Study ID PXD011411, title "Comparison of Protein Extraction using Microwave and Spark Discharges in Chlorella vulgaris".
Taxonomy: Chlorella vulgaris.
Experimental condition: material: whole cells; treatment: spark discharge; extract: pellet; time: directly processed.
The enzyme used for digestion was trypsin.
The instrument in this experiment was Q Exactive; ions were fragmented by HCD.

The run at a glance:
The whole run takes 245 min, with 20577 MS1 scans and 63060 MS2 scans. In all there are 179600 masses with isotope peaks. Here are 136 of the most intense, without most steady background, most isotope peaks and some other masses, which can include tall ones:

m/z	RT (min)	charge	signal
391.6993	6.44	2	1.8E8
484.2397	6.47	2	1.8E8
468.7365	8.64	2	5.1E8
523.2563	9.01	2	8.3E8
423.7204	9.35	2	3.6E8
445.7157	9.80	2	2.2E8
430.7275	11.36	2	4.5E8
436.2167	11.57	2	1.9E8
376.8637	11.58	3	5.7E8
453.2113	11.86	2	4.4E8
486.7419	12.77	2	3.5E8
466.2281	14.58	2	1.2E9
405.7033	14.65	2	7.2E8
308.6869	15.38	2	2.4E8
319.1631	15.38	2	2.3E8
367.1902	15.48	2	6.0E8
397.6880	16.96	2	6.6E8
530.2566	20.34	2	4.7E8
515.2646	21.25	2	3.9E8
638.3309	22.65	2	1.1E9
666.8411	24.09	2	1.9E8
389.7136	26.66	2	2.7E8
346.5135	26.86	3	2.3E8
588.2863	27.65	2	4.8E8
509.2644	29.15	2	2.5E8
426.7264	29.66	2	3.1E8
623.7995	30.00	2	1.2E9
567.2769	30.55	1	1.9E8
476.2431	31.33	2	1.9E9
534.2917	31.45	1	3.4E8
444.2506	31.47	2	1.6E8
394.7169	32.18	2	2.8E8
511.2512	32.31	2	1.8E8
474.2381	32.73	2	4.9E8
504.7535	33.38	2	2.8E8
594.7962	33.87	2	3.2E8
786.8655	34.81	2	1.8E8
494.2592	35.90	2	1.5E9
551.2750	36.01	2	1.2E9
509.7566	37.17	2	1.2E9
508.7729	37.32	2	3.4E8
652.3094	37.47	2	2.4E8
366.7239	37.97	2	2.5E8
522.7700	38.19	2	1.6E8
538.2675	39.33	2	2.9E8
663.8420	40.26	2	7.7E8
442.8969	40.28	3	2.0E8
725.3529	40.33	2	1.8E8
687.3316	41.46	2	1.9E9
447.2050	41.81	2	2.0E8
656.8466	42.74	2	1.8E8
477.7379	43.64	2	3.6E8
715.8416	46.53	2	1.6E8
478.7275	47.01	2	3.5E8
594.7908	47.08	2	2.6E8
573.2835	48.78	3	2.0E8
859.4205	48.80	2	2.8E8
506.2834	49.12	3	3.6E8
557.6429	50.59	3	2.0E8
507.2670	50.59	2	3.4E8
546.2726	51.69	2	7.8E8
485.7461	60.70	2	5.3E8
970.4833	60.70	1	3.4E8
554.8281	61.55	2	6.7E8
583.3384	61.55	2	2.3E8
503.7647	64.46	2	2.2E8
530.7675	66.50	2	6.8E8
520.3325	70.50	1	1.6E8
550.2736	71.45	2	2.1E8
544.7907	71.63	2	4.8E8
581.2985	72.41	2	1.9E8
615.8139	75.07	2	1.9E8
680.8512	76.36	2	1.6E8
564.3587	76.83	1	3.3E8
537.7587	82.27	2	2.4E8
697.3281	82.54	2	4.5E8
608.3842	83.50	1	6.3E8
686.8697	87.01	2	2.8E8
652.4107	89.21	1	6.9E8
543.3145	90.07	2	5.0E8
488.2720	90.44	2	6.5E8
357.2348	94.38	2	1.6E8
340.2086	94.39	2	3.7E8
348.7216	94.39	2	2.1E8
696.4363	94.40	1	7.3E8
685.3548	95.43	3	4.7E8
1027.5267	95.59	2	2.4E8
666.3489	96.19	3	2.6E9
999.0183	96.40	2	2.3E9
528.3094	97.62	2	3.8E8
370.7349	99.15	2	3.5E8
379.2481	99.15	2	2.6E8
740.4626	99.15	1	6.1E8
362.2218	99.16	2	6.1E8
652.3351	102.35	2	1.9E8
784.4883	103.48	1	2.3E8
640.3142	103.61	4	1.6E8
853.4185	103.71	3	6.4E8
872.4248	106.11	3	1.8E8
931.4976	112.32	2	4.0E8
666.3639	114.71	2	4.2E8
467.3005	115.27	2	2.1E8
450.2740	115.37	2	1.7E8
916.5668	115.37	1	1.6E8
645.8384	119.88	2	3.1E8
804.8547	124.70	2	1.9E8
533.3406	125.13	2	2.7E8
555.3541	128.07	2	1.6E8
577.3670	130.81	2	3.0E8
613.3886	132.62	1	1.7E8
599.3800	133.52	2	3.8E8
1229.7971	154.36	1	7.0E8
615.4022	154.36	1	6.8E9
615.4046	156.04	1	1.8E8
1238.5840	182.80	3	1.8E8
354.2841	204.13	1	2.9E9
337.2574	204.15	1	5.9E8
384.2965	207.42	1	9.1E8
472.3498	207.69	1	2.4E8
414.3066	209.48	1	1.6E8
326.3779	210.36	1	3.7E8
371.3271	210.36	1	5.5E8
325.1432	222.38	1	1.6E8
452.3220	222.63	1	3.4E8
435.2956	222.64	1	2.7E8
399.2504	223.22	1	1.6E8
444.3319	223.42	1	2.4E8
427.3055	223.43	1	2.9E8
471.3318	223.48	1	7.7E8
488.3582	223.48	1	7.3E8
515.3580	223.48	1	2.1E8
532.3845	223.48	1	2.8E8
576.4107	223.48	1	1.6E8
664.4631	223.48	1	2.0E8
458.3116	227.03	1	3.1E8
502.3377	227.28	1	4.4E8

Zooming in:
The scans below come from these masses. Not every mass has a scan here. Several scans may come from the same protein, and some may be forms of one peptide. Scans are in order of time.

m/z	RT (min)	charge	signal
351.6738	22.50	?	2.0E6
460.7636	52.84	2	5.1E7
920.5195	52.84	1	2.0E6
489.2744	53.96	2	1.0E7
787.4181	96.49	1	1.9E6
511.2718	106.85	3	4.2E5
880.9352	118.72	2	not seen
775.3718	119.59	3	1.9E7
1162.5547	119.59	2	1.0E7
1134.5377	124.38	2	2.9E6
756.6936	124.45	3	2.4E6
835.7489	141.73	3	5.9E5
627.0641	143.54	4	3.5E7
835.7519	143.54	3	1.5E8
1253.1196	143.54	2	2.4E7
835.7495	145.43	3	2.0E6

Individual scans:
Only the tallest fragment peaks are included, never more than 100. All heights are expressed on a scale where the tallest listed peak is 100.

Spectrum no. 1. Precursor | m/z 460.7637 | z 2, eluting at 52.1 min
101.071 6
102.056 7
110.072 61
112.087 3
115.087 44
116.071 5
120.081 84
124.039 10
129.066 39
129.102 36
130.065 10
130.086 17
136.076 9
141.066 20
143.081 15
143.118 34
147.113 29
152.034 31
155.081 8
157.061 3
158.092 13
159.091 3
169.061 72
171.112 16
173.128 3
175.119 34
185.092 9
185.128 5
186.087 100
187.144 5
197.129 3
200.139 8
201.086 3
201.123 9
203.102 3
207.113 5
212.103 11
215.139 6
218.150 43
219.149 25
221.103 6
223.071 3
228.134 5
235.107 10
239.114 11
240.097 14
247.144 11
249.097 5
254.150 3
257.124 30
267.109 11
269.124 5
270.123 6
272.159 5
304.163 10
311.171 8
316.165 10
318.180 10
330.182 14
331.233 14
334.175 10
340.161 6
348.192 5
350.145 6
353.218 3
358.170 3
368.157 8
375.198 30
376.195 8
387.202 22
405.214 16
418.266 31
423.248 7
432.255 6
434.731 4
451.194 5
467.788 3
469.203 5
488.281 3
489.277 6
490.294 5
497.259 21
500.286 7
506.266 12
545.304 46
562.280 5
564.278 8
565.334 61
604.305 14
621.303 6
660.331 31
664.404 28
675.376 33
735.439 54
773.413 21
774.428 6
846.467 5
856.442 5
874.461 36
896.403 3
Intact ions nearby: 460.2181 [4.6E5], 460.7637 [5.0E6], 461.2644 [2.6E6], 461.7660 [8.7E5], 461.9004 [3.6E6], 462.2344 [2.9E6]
Top hit: GQAVFSIAK
Confidence: very high, 99%
Competing matches: none
Annotated peaks:
101.071	imm. Q
120.081	imm. F
129.102	y1-18
130.086	y1-17
147.113	y1
158.092	a2
169.061	b2-17
186.087	b2
200.139	y2-18
201.123	y2-17
218.150	y2
239.114	b3-18
240.097	b3-17
254.150	internal SIA-18
257.124	b3
272.159	internal SIA
316.165	internal VFS-18
318.180	internal AVF
330.182	internal FSI-18
331.233	y3
334.175	internal VFS
348.192	internal FSI
405.214	internal AVFS
418.266	y4
423.248	y8-18^2
432.255	y8^2
565.334	y5
664.404	y6
735.439	y7
846.467	y8-17

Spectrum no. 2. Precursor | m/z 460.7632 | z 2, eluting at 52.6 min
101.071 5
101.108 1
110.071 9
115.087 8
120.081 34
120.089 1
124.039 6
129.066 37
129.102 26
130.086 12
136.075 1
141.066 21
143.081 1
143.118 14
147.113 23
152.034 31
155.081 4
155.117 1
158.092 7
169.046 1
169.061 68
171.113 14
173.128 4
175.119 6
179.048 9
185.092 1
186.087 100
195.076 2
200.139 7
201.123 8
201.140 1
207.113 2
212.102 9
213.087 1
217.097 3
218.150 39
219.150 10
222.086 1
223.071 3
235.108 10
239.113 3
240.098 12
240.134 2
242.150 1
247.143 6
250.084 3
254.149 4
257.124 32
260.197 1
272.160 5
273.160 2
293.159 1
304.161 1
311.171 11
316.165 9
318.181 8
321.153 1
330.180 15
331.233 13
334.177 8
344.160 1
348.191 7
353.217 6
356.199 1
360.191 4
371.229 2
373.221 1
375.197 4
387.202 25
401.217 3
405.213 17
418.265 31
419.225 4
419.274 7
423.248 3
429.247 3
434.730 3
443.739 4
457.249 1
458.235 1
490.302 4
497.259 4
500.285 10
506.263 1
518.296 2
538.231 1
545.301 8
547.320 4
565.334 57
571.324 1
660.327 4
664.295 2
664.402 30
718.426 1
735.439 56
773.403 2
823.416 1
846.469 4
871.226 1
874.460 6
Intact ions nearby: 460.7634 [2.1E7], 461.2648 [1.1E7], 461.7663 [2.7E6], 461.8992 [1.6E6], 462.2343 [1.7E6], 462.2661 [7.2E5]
The same precursor as scan 1. The peaks in common include scan 1's b3, y1, y2, y3, y4, y5, y6 and y7.
Top hit: GQAVFSIAK
Confidence: very high, 99%
Competing matches: none
Annotated peaks:
101.071	imm. Q
101.108	imm. K
120.081	imm. F
129.102	y1-18
130.086	y1-17
143.118	internal AV-28
147.113	y1
158.092	a2
169.061	b2-17
171.113	internal AV
186.087	b2
200.139	y2-18
201.123	y2-17
201.140	y2-18 isotope
207.113	internal FS-28
217.097	internal FS-18
218.150	y2
219.150	internal VF-28
235.108	internal FS
239.113	b3-18
240.098	b3-17
247.143	internal VF
254.149	internal SIA-18
257.124	b3
272.160	internal SIA
316.165	internal VFS-18
318.181	internal AVF
330.180	internal FSI-18
331.233	y3
334.177	internal VFS
348.191	internal FSI
405.213	internal AVFS
418.265	y4
419.225	internal FSIA
423.248	y8-18^2
547.320	y5-18
565.334	y5
664.402	y6
735.439	y7
846.469	y8-17

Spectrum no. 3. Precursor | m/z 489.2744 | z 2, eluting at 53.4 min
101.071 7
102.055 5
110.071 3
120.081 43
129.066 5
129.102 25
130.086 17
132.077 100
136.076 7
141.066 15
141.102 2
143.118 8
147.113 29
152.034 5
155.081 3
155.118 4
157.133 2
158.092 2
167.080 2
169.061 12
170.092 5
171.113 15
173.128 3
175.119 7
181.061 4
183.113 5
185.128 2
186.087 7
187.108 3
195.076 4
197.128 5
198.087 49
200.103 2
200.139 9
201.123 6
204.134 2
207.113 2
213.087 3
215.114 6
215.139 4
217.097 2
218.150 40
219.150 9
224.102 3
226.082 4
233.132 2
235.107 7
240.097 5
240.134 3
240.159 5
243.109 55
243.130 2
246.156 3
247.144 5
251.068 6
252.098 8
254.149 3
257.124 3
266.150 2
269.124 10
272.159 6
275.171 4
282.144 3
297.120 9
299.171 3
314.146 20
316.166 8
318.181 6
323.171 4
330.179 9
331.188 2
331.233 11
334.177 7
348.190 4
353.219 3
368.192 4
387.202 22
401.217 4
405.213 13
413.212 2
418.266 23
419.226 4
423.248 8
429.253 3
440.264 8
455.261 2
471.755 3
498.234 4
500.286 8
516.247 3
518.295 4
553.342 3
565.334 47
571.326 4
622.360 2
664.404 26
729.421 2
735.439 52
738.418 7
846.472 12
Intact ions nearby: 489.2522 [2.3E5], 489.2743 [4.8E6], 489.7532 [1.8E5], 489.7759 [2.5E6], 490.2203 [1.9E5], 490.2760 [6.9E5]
Compared with scan 1, this peptide measures about 57.02 Da heavier. The peaks in common include that scan's y1, y2, y3, y4, y5, y6 and y7. Moved by the same mass: scan 1's b2 to 243.109, b3 to 314.146.
Top hit: [Carbamidomethyl]-GQAVFSIAK
Confidence: moderate, 70%
Competing matches: none
Annotated peaks:
101.071	imm. Q
120.081	imm. F
129.102	y1-18
130.086	y1-17
143.118	internal AV-28
147.113	y1
157.133	internal IA-28
171.113	internal AV
185.128	internal IA
200.103	internal QA
200.139	y2-18
201.123	y2-17
207.113	internal FS-28
215.114	a2
217.097	internal FS-18
218.150	y2
219.150	internal VF-28
226.082	b2-17
235.107	internal FS
243.109	b2
247.144	internal VF
254.149	internal SIA-18
272.159	internal SIA
297.120	b3-17
299.171	internal QAV
314.146	b3
316.166	internal VFS-18
318.181	internal AVF
330.179	internal FSI-18
331.233	y3
334.177	internal VFS
348.190	internal FSI
405.213	internal AVFS
413.212	b4
418.266	y4
419.226	internal FSIA
423.248	y8-18^2
565.334	y5
664.404	y6
735.439	y7
846.472	y8-17

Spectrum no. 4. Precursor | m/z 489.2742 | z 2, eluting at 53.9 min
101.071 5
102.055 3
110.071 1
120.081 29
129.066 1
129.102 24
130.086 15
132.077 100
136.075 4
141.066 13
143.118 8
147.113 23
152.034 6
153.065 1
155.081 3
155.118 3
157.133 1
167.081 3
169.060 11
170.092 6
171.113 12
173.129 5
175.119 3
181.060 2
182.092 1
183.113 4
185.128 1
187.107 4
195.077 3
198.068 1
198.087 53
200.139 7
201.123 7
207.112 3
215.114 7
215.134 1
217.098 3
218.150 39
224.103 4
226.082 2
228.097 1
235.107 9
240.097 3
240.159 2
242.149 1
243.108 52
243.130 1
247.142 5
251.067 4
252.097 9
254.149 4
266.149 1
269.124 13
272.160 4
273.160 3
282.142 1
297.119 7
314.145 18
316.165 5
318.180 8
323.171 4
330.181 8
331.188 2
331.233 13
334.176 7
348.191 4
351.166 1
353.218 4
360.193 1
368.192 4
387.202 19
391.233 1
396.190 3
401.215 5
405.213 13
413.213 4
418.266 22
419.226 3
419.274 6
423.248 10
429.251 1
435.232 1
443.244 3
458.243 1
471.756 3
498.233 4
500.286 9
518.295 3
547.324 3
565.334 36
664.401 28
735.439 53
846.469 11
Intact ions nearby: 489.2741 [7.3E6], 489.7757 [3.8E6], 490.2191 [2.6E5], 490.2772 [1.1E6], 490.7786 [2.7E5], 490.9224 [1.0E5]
Compared with scan 1, this peptide measures about 57.02 Da heavier. Recurring here: scan 1's y1, y2, y3, y4, y5, y6 and y7. Moved by the same mass: scan 1's b2 to 243.108, b3 to 314.145.
Top hit: [Carbamidomethyl]-GQAVFSIAK
Confidence: moderate, 70%
Competing matches: none
Annotated peaks:
101.071	imm. Q
120.081	imm. F
129.102	y1-18
130.086	y1-17
143.118	internal AV-28
147.113	y1
157.133	internal IA-28
171.113	internal AV
185.128	internal IA
200.139	y2-18
201.123	y2-17
207.112	internal FS-28
215.114	a2
217.098	internal FS-18
218.150	y2
226.082	b2-17
235.107	internal FS
243.108	b2
247.142	internal VF
254.149	internal SIA-18
272.160	internal SIA
297.119	b3-17
314.145	b3
316.165	internal VFS-18
318.180	internal AVF
330.181	internal FSI-18
331.233	y3
334.176	internal VFS
348.191	internal FSI
396.190	b4-17
405.213	internal AVFS
413.213	b4
418.266	y4
419.226	internal FSIA
423.248	y8-18^2
547.324	y5-18
565.334	y5
664.401	y6
735.439	y7
846.469	y8-17

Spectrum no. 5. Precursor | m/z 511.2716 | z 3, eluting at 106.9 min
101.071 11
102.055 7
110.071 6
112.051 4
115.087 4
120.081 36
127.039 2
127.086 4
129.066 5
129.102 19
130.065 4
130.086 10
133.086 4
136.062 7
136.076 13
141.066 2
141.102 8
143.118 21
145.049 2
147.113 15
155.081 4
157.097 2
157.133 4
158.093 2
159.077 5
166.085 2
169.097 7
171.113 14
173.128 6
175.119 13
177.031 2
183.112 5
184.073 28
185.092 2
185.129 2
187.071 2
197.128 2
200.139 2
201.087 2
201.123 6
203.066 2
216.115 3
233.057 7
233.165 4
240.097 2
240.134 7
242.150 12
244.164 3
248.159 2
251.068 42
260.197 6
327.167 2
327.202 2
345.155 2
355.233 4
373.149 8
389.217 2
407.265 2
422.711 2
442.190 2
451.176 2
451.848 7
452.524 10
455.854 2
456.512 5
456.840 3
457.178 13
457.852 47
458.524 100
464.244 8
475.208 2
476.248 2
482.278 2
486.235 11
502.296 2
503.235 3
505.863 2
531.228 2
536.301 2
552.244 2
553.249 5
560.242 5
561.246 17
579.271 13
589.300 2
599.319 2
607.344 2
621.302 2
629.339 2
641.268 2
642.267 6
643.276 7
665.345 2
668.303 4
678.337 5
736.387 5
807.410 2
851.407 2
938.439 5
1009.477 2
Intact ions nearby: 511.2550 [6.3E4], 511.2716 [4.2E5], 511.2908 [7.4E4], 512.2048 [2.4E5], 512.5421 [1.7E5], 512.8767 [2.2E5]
Top hit: AVALPAASDAEEFLK
Confidence: very high, 99%
Competing matches: none
Annotated peaks:
102.055	imm. E
120.081	imm. F
129.102	y1-18
130.086	y1-17
143.118	a2
147.113	y1
171.113	b2
242.150	b3
260.197	y2
355.233	b4
407.265	y3
536.301	y4
589.300	y11^2
665.345	y5
736.387	y6
851.407	y7
938.439	y8
1009.477	y9

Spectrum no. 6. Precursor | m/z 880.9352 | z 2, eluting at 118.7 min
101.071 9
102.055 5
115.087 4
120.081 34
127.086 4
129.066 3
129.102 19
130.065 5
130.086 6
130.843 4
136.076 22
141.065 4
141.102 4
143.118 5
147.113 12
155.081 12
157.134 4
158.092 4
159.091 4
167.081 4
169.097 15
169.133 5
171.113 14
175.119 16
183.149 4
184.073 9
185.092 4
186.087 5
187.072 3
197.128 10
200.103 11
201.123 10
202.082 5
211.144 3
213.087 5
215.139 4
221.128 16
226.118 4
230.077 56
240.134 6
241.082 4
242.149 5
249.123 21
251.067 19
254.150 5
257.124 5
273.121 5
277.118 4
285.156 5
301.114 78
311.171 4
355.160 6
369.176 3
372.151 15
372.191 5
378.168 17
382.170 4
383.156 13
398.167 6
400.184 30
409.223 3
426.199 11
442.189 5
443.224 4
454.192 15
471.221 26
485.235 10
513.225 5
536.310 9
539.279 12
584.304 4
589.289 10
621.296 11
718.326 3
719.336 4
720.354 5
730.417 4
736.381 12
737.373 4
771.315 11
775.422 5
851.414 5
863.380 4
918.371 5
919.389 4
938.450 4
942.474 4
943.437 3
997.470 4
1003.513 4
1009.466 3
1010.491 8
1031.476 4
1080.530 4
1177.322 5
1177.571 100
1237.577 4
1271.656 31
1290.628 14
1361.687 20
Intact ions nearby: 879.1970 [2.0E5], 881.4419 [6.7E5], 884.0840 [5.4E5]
Compared with scan 5, the neutral mass is about 229.06 Da heavier. The peaks in common include scan 5's y1, y4, y6, y7, y8, y9 and y11^2. Shifted by that mass: scan 5's b2 to 400.184 (b4 here), b3 to 471.221 (b5 here), b4 to 584.304 (b6 here).
Top hit: DNAVALPAASDAEEFLK
Confidence: very high, 99%
Competing matches: none
Annotated peaks:
102.055	imm. E
120.081	imm. F
129.102	y1-18
130.086	y1-17
141.102	internal PA-28
143.118	internal AV-28
147.113	y1
158.092	internal NA-28
169.097	internal PA
171.113	internal AV
183.149	internal LP-28
186.087	internal NA
187.072	internal DA
202.082	a2
211.144	internal LP
230.077	b2
240.134	internal PAA
242.149	internal AVA
249.123	internal EF-28
273.121	a3
277.118	internal EF
285.156	internal NAV
301.114	b3
382.170	b4-18
383.156	b4-17
400.184	b4
443.224	a5
454.192	b5-17
471.221	b5
536.310	y4
584.304	b6
589.289	y11^2
736.381	y6
851.414	y7
938.450	y8
1009.466	y9
1080.530	y10
1177.571	y11
1361.687	y13

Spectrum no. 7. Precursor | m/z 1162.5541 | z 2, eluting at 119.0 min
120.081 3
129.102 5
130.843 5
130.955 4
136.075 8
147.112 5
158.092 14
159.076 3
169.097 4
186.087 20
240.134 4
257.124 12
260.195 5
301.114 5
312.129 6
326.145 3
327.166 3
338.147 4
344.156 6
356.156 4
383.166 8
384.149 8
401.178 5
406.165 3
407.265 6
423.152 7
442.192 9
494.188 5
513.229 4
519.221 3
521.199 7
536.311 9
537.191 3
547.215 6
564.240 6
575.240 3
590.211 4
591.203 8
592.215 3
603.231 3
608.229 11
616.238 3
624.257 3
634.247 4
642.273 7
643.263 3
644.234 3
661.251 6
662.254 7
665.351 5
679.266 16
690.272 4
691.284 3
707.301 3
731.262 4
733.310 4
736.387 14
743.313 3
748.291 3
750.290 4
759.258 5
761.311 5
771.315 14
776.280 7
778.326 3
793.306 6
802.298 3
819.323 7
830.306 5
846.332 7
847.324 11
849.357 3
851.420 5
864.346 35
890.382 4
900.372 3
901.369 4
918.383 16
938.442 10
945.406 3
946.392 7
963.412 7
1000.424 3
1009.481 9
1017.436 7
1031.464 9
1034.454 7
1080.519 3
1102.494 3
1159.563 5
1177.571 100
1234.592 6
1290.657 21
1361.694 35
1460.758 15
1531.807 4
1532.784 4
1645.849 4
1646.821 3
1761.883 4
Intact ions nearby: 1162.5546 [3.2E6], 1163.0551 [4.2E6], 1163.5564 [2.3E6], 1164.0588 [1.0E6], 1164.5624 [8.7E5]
Against scan 6, the neutral mass is about 563.24 Da heavier. The peaks in common include that scan's y4, y6, y7, y8, y9, y10, y11 and y13. Moved by the same mass: that scan's b2 to 793.306 (b8 here), b3 to 864.346 (b9 here), b4 to 963.412 (b10 here), b5 to 1034.454 (b11 here).
Top hit: [Carbamidomethyl]-GAASGYDNAVALPAASDAEEFLK
Confidence: low, 55%
Competing matches: none
Annotated peaks:
120.081	imm. F
129.102	y1-18
136.075	imm. Y
147.112	y1
158.092	a2
159.076	internal AS
169.097	internal PA
186.087	b2
240.134	internal PAA
257.124	b3
260.195	y2
301.114	internal DNA
326.145	b4-18
327.166	internal PAAS
344.156	b4
383.166	b5-18
401.178	b5
407.265	y3
423.152	internal SGYD
442.192	internal PAASD
513.229	internal PAASDA
536.311	y4
564.240	b6
661.251	b7-18
665.351	y5
679.266	b7
736.387	y6
776.280	b8-17
793.306	b8
846.332	b9-18
847.324	b9-17
851.420	y7
864.346	b9
938.442	y8
945.406	b10-18
946.392	b10-17
963.412	b10
1009.481	y9
1034.454	b11
1080.519	y10
1159.563	y11-18
1177.571	y11
1290.657	y12
1361.694	y13
1460.758	y14
1531.807	y15
1645.849	y16

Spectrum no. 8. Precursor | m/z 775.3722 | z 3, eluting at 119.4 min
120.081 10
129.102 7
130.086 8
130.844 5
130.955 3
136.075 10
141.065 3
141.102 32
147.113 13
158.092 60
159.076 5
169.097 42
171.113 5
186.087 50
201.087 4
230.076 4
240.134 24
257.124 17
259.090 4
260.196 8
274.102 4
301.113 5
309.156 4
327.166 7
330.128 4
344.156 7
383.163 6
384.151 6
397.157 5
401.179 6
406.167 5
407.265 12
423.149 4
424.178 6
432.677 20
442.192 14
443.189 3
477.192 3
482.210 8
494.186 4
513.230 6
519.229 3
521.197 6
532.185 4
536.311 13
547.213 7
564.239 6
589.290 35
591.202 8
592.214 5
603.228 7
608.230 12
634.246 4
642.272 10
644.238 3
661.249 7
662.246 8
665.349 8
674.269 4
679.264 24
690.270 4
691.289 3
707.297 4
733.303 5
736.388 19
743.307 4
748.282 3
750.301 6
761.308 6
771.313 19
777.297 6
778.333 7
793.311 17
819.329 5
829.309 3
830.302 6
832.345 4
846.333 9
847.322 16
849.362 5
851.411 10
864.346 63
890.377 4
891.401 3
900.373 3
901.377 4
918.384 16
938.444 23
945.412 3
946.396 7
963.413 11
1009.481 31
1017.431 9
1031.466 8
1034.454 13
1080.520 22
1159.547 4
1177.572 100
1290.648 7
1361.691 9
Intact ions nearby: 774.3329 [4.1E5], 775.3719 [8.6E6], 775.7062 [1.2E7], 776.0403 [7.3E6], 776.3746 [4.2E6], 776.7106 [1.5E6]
Compared with scan 6, the neutral mass is about 563.24 Da heavier. Shared peaks include that scan's y6, y7, y8, y9, y10, y11, y11^2 and y13. Shifted by that mass: scan 6's b2 to 793.311 (b8 here), b3 to 864.346 (b9 here), b4 to 963.413 (b10 here), b5 to 1034.454 (b11 here).
Top hit: [Carbamidomethyl]-GAASGYDNAVALPAASDAEEFLK
Confidence: low, 60%
Competing matches: none
Annotated peaks:
120.081	imm. F
129.102	y1-18
130.086	y1-17
136.075	imm. Y
141.065	internal AS-18
141.102	internal PA-28
147.113	y1
158.092	a2
159.076	internal AS
169.097	internal PA
171.113	internal AV
186.087	b2
201.087	internal AE
230.076	internal DN
240.134	internal PAA
257.124	b3
259.090	internal EE
260.196	y2
274.102	internal ASD
301.113	internal DNA
327.166	internal PAAS
330.128	internal AEE
344.156	b4
383.163	b5-18
401.179	b5
407.265	y3
423.149	internal SGYD
442.192	internal PAASD
513.230	internal PAASDA
536.311	y4
564.239	b6
589.290	y11^2
665.349	y5
679.264	b7
736.388	y6
793.311	b8
846.333	b9-18
847.322	b9-17
851.411	y7
864.346	b9
938.444	y8
945.412	b10-18
946.396	b10-17
963.413	b10
1009.481	y9
1017.431	b11-17
1034.454	b11
1080.520	y10
1177.572	y11
1290.648	y12
1361.691	y13

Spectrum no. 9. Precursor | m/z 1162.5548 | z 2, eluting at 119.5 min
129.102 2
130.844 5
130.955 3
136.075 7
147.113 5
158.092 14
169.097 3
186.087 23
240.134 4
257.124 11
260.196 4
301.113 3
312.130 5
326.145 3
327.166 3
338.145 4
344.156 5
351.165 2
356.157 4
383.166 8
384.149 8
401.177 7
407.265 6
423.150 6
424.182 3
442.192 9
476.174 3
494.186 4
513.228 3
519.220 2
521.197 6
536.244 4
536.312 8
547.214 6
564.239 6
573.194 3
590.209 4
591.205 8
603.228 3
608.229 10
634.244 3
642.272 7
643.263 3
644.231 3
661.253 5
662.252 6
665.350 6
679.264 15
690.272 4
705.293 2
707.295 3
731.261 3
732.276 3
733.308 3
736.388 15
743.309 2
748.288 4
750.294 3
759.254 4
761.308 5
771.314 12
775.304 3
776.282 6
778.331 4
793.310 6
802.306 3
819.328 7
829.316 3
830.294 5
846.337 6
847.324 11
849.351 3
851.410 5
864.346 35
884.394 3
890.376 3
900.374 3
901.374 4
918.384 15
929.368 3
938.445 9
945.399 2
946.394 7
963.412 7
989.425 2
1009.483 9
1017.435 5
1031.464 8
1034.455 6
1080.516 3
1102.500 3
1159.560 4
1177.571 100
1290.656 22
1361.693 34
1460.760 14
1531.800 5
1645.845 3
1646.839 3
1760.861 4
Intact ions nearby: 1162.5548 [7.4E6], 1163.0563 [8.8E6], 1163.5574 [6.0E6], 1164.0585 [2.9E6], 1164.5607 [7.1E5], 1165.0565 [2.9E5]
Top hit: [Carbamidomethyl]-GAASGYDNAVALPAASDAEEFLK
Confidence: low, 50%
Competing matches: none
Annotated peaks:
129.102	y1-18
136.075	imm. Y
147.113	y1
158.092	a2
169.097	internal PA
186.087	b2
240.134	internal PAA
257.124	b3
260.196	y2
301.113	internal DNA
326.145	b4-18
327.166	internal PAAS
344.156	b4
383.166	b5-18
401.177	b5
407.265	y3
423.150	internal SGYD
442.192	internal PAASD
513.228	internal PAASDA
536.244	a6
536.312	y4
564.239	b6
661.253	b7-18
665.350	y5
679.264	b7
736.388	y6
775.304	b8-18
776.282	b8-17
793.310	b8
846.337	b9-18
847.324	b9-17
851.410	y7
864.346	b9
938.445	y8
945.399	b10-18
946.394	b10-17
963.412	b10
1009.483	y9
1017.435	b11-17
1034.455	b11
1080.516	y10
1159.560	y11-18
1177.571	y11
1290.656	y12
1361.693	y13
1460.760	y14
1531.800	y15
1645.845	y16
1646.839	y16 isotope
1760.861	y17

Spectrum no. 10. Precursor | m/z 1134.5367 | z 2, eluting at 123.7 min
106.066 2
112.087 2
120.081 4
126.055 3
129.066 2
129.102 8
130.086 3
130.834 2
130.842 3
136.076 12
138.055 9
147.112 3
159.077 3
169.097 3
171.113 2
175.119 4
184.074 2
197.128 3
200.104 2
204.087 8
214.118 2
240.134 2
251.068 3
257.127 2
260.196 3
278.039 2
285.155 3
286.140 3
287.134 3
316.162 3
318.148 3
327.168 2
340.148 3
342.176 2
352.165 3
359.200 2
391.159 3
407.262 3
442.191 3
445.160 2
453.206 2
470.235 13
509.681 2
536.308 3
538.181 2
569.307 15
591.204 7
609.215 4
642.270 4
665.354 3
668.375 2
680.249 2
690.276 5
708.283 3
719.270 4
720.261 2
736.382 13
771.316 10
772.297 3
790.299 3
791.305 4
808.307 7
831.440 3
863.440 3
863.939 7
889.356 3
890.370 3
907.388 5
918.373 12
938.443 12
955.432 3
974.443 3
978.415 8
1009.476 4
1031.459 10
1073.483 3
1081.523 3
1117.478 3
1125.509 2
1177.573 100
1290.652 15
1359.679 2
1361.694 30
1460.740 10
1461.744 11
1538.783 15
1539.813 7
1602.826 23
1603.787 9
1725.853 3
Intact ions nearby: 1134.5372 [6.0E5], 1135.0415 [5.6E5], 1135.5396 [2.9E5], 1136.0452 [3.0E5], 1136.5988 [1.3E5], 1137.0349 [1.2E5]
Relative to scan 6, this peptide measures about 507.20 Da heavier. Recurring here: scan 6's y1, y4, y6, y8, y9, y11 and y13. Moved by the same mass: that scan's b3 to 808.307 (b9 here), b4 to 907.388 (b10 here), b5 to 978.415 (b11 here).
Top hit: GAASGYDN[Deamidated]AVALPAASDAEEFLK
Confidence: high, 95%
Competing matches: none
Annotated peaks:
120.081	imm. F
129.066	b2
129.102	y1-18
130.086	y1-17
136.076	imm. Y
147.112	y1
159.077	internal AS
169.097	internal PA
171.113	internal AV
200.104	b3
240.134	internal PAA
260.196	y2
286.140	internal N[Deamidated]AV
287.134	b4
327.168	internal PAAS
407.262	y3
442.191	internal PAASD
536.308	y4
665.354	y5
719.270	b8-18
720.261	b8-17
736.382	y6
790.299	b9-18
808.307	b9
889.356	b10-18
890.370	b10-17
907.388	b10
938.443	y8
978.415	b11
1009.476	y9
1073.483	b12-18
1125.509	p-18^2
1177.573	y11
1290.652	y12
1361.694	y13
1460.740	y14
1461.744	y14 isotope

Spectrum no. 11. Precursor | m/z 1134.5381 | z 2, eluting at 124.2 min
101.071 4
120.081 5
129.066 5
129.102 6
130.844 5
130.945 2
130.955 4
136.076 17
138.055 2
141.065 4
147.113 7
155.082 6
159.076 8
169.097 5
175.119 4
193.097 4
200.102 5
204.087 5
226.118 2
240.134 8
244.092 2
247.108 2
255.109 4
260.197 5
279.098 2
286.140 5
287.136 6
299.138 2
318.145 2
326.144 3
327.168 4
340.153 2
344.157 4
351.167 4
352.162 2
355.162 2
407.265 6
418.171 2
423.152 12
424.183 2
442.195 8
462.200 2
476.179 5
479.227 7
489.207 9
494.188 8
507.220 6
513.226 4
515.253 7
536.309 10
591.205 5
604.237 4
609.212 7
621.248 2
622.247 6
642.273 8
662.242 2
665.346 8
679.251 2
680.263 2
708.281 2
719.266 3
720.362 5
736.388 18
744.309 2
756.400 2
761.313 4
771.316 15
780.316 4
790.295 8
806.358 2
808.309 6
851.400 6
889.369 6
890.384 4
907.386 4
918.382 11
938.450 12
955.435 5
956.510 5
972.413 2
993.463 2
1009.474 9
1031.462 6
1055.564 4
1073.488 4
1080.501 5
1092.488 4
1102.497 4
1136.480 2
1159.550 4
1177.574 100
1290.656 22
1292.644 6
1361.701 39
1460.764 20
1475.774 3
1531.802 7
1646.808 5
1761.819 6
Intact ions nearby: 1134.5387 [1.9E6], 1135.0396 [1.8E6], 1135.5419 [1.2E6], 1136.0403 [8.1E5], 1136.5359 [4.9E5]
Same precursor as scan 10. Shared peaks include that scan's y5, y6, y8, y9, y11, y12, y13 and y14.
Top hit: GAASGYDN[Deamidated]AVALPAASDAEEFLK
Confidence: very high, 99%
Competing matches: none
Annotated peaks:
101.071	a2
120.081	imm. F
129.066	b2
129.102	y1-18
136.076	imm. Y
141.065	internal AS-18
147.113	y1
159.076	internal AS
169.097	internal PA
200.102	b3
240.134	internal PAA
260.197	y2
279.098	internal YD
286.140	internal N[Deamidated]AV
287.136	b4
326.144	b5-18
327.168	internal PAAS
344.157	b5
407.265	y3
423.152	internal SGYD
442.195	internal PAASD
479.227	a6
489.207	b6-18
507.220	b6
536.309	y4
604.237	b7-18
622.247	b7
665.346	y5
719.266	b8-18
736.388	y6
780.316	a9
790.295	b9-18
808.309	b9
889.369	b10-18
907.386	b10
938.450	y8
1009.474	y9
1073.488	b12-18
1159.550	y11-18
1177.574	y11
1290.656	y12
1361.701	y13
1460.764	y14
1531.802	y15
1646.808	y16

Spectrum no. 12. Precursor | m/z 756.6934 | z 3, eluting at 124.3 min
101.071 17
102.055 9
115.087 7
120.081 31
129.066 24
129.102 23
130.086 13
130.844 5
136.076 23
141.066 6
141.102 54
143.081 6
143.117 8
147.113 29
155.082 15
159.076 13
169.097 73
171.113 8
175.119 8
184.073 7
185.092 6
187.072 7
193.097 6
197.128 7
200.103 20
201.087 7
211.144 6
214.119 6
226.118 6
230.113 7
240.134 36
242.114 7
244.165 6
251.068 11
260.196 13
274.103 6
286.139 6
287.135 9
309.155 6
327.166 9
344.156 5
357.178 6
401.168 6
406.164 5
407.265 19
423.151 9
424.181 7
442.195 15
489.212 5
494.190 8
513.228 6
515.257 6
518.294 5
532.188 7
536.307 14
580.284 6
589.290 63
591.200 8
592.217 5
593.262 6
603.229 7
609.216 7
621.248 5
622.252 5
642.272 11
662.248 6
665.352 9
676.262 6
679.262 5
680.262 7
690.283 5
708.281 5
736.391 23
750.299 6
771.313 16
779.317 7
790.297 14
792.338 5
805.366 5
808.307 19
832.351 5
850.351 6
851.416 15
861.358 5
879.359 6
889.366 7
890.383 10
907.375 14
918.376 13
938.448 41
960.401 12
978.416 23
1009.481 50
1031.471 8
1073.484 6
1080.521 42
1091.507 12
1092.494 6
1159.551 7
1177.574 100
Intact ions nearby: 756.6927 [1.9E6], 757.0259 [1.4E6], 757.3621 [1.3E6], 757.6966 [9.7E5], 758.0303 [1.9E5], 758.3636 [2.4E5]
The same neutral mass as scan 10, at another charge. Shared peaks include that scan's y2, y3, y4, y5, y6, y8, y9 and y11.
Top hit: GAASGYDN[Deamidated]AVALPAASDAEEFLK
Confidence: very high, 98%
Competing matches: none
Annotated peaks:
101.071	a2
102.055	imm. E
115.087	internal AA-28
120.081	imm. F
129.066	b2
129.102	y1-18
130.086	y1-17
136.076	imm. Y
141.066	internal AS-18
141.102	internal PA-28
143.081	internal AA
143.117	internal AV-28
147.113	y1
159.076	internal AS
169.097	internal PA
171.113	internal AV
187.072	internal N[Deamidated]A
200.103	b3
201.087	internal AE
211.144	internal LP
230.113	internal AAS
240.134	internal PAA
260.196	y2
274.103	internal ASD
286.139	internal N[Deamidated]AV
287.135	b4
327.166	internal PAAS
344.156	b5
357.178	internal N[Deamidated]AVA
401.168	internal DN[Deamidated]AV
406.164	internal EEF
407.265	y3
423.151	internal SGYD
442.195	internal PAASD
489.212	b6-18
513.228	internal PAASDA
518.294	y4-18
536.307	y4
580.284	y11-18^2
589.290	y11^2
622.252	b7
665.352	y5
736.391	y6
790.297	b9-18
808.307	b9
851.416	y7
889.366	b10-18
907.375	b10
938.448	y8
960.401	b11-18
978.416	b11
1009.481	y9
1073.484	b12-18
1080.521	y10
1091.507	b12
1177.574	y11

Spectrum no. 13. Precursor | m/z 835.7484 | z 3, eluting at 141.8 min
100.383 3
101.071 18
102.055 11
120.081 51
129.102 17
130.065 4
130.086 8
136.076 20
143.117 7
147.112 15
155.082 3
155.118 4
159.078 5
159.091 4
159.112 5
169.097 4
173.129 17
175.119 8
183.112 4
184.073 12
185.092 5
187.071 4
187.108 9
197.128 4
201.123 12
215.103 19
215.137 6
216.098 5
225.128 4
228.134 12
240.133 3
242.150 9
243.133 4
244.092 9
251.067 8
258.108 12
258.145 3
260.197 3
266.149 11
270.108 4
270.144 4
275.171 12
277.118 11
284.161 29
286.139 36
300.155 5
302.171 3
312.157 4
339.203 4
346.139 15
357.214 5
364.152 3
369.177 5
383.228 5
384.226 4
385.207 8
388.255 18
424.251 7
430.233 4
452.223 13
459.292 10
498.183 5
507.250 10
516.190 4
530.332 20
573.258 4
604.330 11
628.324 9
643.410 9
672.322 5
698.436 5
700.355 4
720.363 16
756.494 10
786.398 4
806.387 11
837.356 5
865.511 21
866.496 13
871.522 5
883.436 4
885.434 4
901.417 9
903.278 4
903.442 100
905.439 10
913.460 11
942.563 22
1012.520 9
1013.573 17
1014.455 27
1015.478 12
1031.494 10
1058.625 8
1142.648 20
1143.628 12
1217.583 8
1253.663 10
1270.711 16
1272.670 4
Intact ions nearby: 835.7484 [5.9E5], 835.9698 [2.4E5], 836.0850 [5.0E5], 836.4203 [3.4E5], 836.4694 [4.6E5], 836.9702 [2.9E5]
Top hit: VDAVTGEIAGVFESVQPSDTDLGAK
Confidence: very high, 99%
Competing matches: none
Annotated peaks:
101.071	imm. Q
102.055	imm. E
120.081	imm. F
129.102	y1-18
130.086	y1-17
147.112	y1
187.108	a2
201.123	y2-17
215.103	b2
228.134	internal AGV
242.150	internal IAG
258.145	a3
275.171	y3
286.139	b3
300.155	internal GEI
346.139	internal FES-18
357.214	a4
364.152	internal FES
385.207	b4
388.255	y4
452.223	y9^2
507.250	y10-18^2
516.190	internal PSDTD
604.330	y6
672.322	b7
806.387	y8
885.434	y9-18
903.442	y9
913.460	b10
1012.520	b11
1031.494	y10
Probable second peptide in the scan: ISTVQEAADLIAAQIK (2+), giving y2 260.197, b3 302.171, y4 459.292, y5 530.332, y6 643.410, y7 756.494, y8 871.522, y9 942.563

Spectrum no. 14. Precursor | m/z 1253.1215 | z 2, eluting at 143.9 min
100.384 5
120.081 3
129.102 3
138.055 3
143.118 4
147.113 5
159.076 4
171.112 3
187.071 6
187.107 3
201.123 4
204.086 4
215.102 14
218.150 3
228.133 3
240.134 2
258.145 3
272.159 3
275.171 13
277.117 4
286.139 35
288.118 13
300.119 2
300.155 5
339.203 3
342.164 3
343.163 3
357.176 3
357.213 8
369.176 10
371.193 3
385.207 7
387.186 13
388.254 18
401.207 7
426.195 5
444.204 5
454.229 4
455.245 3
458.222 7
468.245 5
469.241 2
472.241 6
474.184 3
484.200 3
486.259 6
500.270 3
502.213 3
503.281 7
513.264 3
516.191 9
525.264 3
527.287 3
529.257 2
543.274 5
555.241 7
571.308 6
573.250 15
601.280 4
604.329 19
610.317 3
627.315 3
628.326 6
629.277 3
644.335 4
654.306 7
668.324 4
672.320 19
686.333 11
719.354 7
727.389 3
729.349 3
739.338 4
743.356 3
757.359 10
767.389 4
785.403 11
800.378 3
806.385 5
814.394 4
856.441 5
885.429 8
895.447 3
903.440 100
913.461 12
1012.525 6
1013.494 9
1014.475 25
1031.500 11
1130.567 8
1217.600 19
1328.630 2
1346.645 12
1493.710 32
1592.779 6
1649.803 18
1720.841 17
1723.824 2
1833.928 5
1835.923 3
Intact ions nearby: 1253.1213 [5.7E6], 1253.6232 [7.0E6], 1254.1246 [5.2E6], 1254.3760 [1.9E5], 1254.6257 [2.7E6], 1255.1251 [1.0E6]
Same neutral mass as scan 13, at another charge, but 2 min later. Recurring here: scan 13's b11, y1, y3, y4, y6, y8, y9 and y10.
Top hit: VDAVTGEIAGVFESVQPSDTDLGAK
Confidence: very high, 99%
Competing matches: none
Annotated peaks:
120.081	imm. F
129.102	y1-18
143.118	internal AV-28
147.113	y1
159.076	internal TG
171.112	internal AV
187.071	internal DA
187.107	a2
201.123	y2-17
215.102	b2
218.150	y2
228.133	internal VQ
258.145	a3
272.159	internal AVT
275.171	y3
277.117	internal FE
286.139	b3
288.118	internal TGE
300.119	internal PSD
300.155	internal GEI
357.176	internal DLGA
357.213	a4
371.193	internal GEIA
385.207	b4
387.186	internal DAVT
388.254	y4
468.245	b5-18
486.259	b5
503.281	y5
516.191	internal PSDTD
525.264	b6-18
543.274	b6
604.329	y6
629.277	internal PSDTDL
654.306	b7-18
672.320	b7
719.354	y7
767.389	b8-18
785.403	b8
806.385	y8
856.441	b9
885.429	y9-18
895.447	b10-18
903.440	y9
913.461	b10
1012.525	b11
1013.494	y10-18
1014.475	y10-17
1031.500	y10
1130.567	y11
1217.600	y12
1328.630	y13-18
1346.645	y13
1493.710	y14
1592.779	y15
1649.803	y16
1720.841	y17
1833.928	y18

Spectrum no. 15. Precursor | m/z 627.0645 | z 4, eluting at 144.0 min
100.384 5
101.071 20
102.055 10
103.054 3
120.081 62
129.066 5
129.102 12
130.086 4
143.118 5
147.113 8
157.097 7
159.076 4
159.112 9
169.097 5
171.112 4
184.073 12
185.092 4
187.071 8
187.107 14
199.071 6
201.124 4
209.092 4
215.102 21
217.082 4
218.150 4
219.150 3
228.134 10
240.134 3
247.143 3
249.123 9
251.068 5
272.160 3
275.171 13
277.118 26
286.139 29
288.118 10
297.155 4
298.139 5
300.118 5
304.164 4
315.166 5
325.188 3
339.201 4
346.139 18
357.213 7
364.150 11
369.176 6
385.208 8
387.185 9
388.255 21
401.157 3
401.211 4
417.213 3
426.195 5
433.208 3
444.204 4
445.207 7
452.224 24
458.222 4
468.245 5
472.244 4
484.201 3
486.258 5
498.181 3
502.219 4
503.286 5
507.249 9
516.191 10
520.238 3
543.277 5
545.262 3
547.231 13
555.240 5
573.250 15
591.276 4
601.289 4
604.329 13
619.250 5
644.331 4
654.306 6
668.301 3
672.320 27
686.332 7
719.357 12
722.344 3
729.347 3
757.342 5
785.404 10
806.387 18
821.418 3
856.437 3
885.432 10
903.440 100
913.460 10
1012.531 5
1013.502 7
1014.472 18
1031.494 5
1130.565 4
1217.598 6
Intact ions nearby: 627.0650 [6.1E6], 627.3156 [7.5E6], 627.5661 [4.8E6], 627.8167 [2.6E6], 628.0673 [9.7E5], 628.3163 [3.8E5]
The same neutral mass as scan 14, in a different charge state and at about the same time. Shared peaks include scan 14's y5, y6, y7, y8, y9, y10, y11 and y12.
Top hit: VDAVTGEIAGVFESVQPSDTDLGAK
Confidence: very high, 99%
Competing matches: none
Annotated peaks:
101.071	imm. Q
102.055	imm. E
120.081	imm. F
129.066	internal AG
129.102	y1-18
130.086	y1-17
143.118	internal AV-28
147.113	y1
157.097	internal GV
159.076	internal TG
171.112	internal AV
185.092	internal PS
187.071	internal DA
187.107	a2
199.071	internal ES-18
201.124	y2-17
215.102	b2
217.082	internal ES
218.150	y2
219.150	internal VF-28
228.134	internal VQ
247.143	internal VF
249.123	internal FE-28
272.160	internal AVT
275.171	y3
277.118	internal FE
286.139	b3
288.118	internal TGE
297.155	internal SVQ-18
300.118	internal PSD
304.164	internal GVF
315.166	internal SVQ
325.188	internal VQP
346.139	internal FES-18
357.213	a4
364.150	internal FES
385.208	b4
387.185	internal DAVT
388.255	y4
433.208	internal GVFE
452.224	y9^2
468.245	b5-18
486.258	b5
503.286	y5
507.249	y10-18^2
516.191	internal PSDTD
543.277	b6
604.329	y6
654.306	b7-18
672.320	b7
719.357	y7
785.404	b8
806.387	y8
856.437	b9
885.432	y9-18
903.440	y9
913.460	b10
1012.531	b11
1014.472	y10-17
1031.494	y10
1130.565	y11
1217.598	y12

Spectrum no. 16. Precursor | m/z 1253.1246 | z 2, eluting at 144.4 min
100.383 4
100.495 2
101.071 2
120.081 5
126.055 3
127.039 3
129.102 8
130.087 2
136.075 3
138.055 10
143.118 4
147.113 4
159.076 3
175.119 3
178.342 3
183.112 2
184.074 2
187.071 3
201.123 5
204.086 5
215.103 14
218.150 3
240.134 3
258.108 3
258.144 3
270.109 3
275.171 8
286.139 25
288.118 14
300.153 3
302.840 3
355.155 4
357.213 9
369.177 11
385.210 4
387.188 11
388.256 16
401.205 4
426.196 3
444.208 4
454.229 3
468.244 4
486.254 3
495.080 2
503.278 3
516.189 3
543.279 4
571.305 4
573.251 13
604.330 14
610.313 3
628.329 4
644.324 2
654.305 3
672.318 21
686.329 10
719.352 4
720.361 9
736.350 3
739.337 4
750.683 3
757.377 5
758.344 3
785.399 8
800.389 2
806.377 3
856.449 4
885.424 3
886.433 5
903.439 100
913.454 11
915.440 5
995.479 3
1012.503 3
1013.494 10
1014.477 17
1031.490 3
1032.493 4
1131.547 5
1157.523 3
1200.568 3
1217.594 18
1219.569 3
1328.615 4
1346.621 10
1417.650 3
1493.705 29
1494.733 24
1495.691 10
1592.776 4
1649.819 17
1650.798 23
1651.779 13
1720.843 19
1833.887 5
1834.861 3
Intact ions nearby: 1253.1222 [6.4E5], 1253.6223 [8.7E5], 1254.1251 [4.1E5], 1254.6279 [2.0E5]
The same neutral mass as scan 15, in a different charge state and at about the same time. Shared peaks include scan 15's y4, y5, y6, y7, y8, y9, y10 and y12.
Top hit: VDAVTGEIAGVFESVQPSDTDLGAK
Confidence: very high, 99%
Competing matches: none
Annotated peaks:
101.071	imm. Q
120.081	imm. F
129.102	y1-18
130.087	y1-17
147.113	y1
159.076	internal TG
187.071	internal DA
201.123	y2-17
215.103	b2
218.150	y2
258.144	a3
270.109	internal TGE-18
275.171	y3
286.139	b3
288.118	internal TGE
300.153	internal GEI
357.213	a4
385.210	b4
387.188	internal DAVT
388.256	y4
401.205	internal TGEI
444.208	internal ESVQ
468.244	b5-18
486.254	b5
503.278	y5
516.189	internal PSDTD
543.279	b6
604.330	y6
644.324	a7
654.305	b7-18
672.318	b7
719.352	y7
785.399	b8
806.377	y8
856.449	b9
885.424	y9-18
886.433	y9-17
903.439	y9
913.454	b10
1013.494	y10-18
1014.477	y10-17
1031.490	y10
1032.493	y10 isotope
1200.568	y12-17
1217.594	y12
1328.615	y13-18
1346.621	y13
1493.705	y14
1592.776	y15
1649.819	y16
1720.843	y17
1833.887	y18

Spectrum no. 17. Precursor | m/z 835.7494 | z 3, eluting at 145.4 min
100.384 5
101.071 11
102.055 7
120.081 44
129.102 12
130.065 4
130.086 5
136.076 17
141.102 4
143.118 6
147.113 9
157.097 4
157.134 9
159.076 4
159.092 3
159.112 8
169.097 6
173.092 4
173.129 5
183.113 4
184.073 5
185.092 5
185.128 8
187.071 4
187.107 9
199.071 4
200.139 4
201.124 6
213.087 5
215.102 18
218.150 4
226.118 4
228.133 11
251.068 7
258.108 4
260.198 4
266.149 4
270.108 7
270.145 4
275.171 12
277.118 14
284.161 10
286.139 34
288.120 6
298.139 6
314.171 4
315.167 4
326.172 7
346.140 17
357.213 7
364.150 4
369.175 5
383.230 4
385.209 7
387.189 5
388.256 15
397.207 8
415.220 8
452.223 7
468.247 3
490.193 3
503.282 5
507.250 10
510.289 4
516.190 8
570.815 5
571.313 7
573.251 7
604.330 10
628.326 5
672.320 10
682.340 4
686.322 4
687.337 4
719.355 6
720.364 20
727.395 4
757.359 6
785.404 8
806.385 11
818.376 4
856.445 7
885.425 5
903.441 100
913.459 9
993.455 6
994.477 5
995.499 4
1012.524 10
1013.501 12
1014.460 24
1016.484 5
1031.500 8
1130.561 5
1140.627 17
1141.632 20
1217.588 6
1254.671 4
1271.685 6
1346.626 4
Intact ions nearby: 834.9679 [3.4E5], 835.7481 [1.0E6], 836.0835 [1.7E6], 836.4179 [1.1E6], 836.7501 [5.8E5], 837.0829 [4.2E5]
Same neutral mass as scan 14, in a different charge state, but 2 min later. Shared peaks include that scan's y5, y6, y7, y8, y9, y10, y11 and y12.
Top hit: VDAVTGEIAGVFESVQPSDTDLGAK
Confidence: very high, 99%
Competing matches: none
Annotated peaks:
101.071	imm. Q
102.055	imm. E
120.081	imm. F
129.102	y1-18
130.086	y1-17
147.113	y1
157.097	internal GV
157.134	internal IA-28
159.076	internal TG
185.092	internal PS
185.128	internal IA
187.071	internal DA
187.107	a2
200.139	y2-18
201.124	y2-17
215.102	b2
218.150	y2
226.118	internal QP
228.133	internal VQ
270.108	internal TGE-18
275.171	y3
277.118	internal FE
286.139	b3
288.120	internal TGE
314.171	internal EIA
315.167	internal SVQ
346.140	internal FES-18
357.213	a4
364.150	internal FES
385.209	b4
387.189	internal DAVT
388.256	y4
452.223	y9^2
468.247	b5-18
503.282	y5
507.250	y10-18^2
516.190	internal PSDTD
604.330	y6
672.320	b7
719.355	y7
785.404	b8
806.385	y8
856.445	b9
885.425	y9-18
903.441	y9
913.459	b10
1012.524	b11
1031.500	y10
1130.561	y11
1217.588	y12

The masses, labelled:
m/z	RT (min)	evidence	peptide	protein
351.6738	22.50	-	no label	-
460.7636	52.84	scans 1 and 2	GQAVFSIAK	33kDa oxygen evolving protein of photosystem II (A0A9D4TTL9)
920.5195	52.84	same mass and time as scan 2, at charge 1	GQAVFSIAK	33kDa oxygen evolving protein of photosystem II (A0A9D4TTL9)
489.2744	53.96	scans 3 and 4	[Carbamidomethyl]-GQAVFSIAK (uncertain)	33kDa oxygen evolving protein of photosystem II (A0A9D4TTL9), if the peptide is right
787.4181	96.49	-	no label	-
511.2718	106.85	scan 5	AVALPAASDAEEFLK	33kDa oxygen evolving protein of photosystem II (A0A9D4TTL9)
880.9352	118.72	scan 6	DNAVALPAASDAEEFLK	33kDa oxygen evolving protein of photosystem II (A0A9D4TTL9)
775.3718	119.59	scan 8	[Carbamidomethyl]-GAASGYDNAVALPAASDAEEFLK (uncertain)	33kDa oxygen evolving protein of photosystem II (A0A9D4TTL9), if the peptide is right
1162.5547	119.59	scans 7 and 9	[Carbamidomethyl]-GAASGYDNAVALPAASDAEEFLK (uncertain)	33kDa oxygen evolving protein of photosystem II (A0A9D4TTL9), if the peptide is right
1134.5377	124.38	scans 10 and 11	GAASGYDN[Deamidated]AVALPAASDAEEFLK	33kDa oxygen evolving protein of photosystem II (A0A9D4TTL9)
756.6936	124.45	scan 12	GAASGYDN[Deamidated]AVALPAASDAEEFLK	33kDa oxygen evolving protein of photosystem II (A0A9D4TTL9)
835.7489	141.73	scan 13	VDAVTGEIAGVFESVQPSDTDLGAK	33kDa oxygen evolving protein of photosystem II (A0A9D4TTL9)
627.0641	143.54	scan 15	VDAVTGEIAGVFESVQPSDTDLGAK	33kDa oxygen evolving protein of photosystem II (A0A9D4TTL9)
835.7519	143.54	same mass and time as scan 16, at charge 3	VDAVTGEIAGVFESVQPSDTDLGAK	33kDa oxygen evolving protein of photosystem II (A0A9D4TTL9)
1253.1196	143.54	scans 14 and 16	VDAVTGEIAGVFESVQPSDTDLGAK	33kDa oxygen evolving protein of photosystem II (A0A9D4TTL9)
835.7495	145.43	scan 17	VDAVTGEIAGVFESVQPSDTDLGAK	33kDa oxygen evolving protein of photosystem II (A0A9D4TTL9)

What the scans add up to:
- Scans 1, 2, 5, 6, 10, 11, 12, 13, 14, 15, 16 and 17: 5 peptides of 33kDa oxygen evolving protein of photosystem II (D9Q98_002581, A0A9D4TTL9). These scans cover residues 215-237 and 248-281 of its 297 residues. Scans 3, 4, 7, 8 and 9 may belong here too.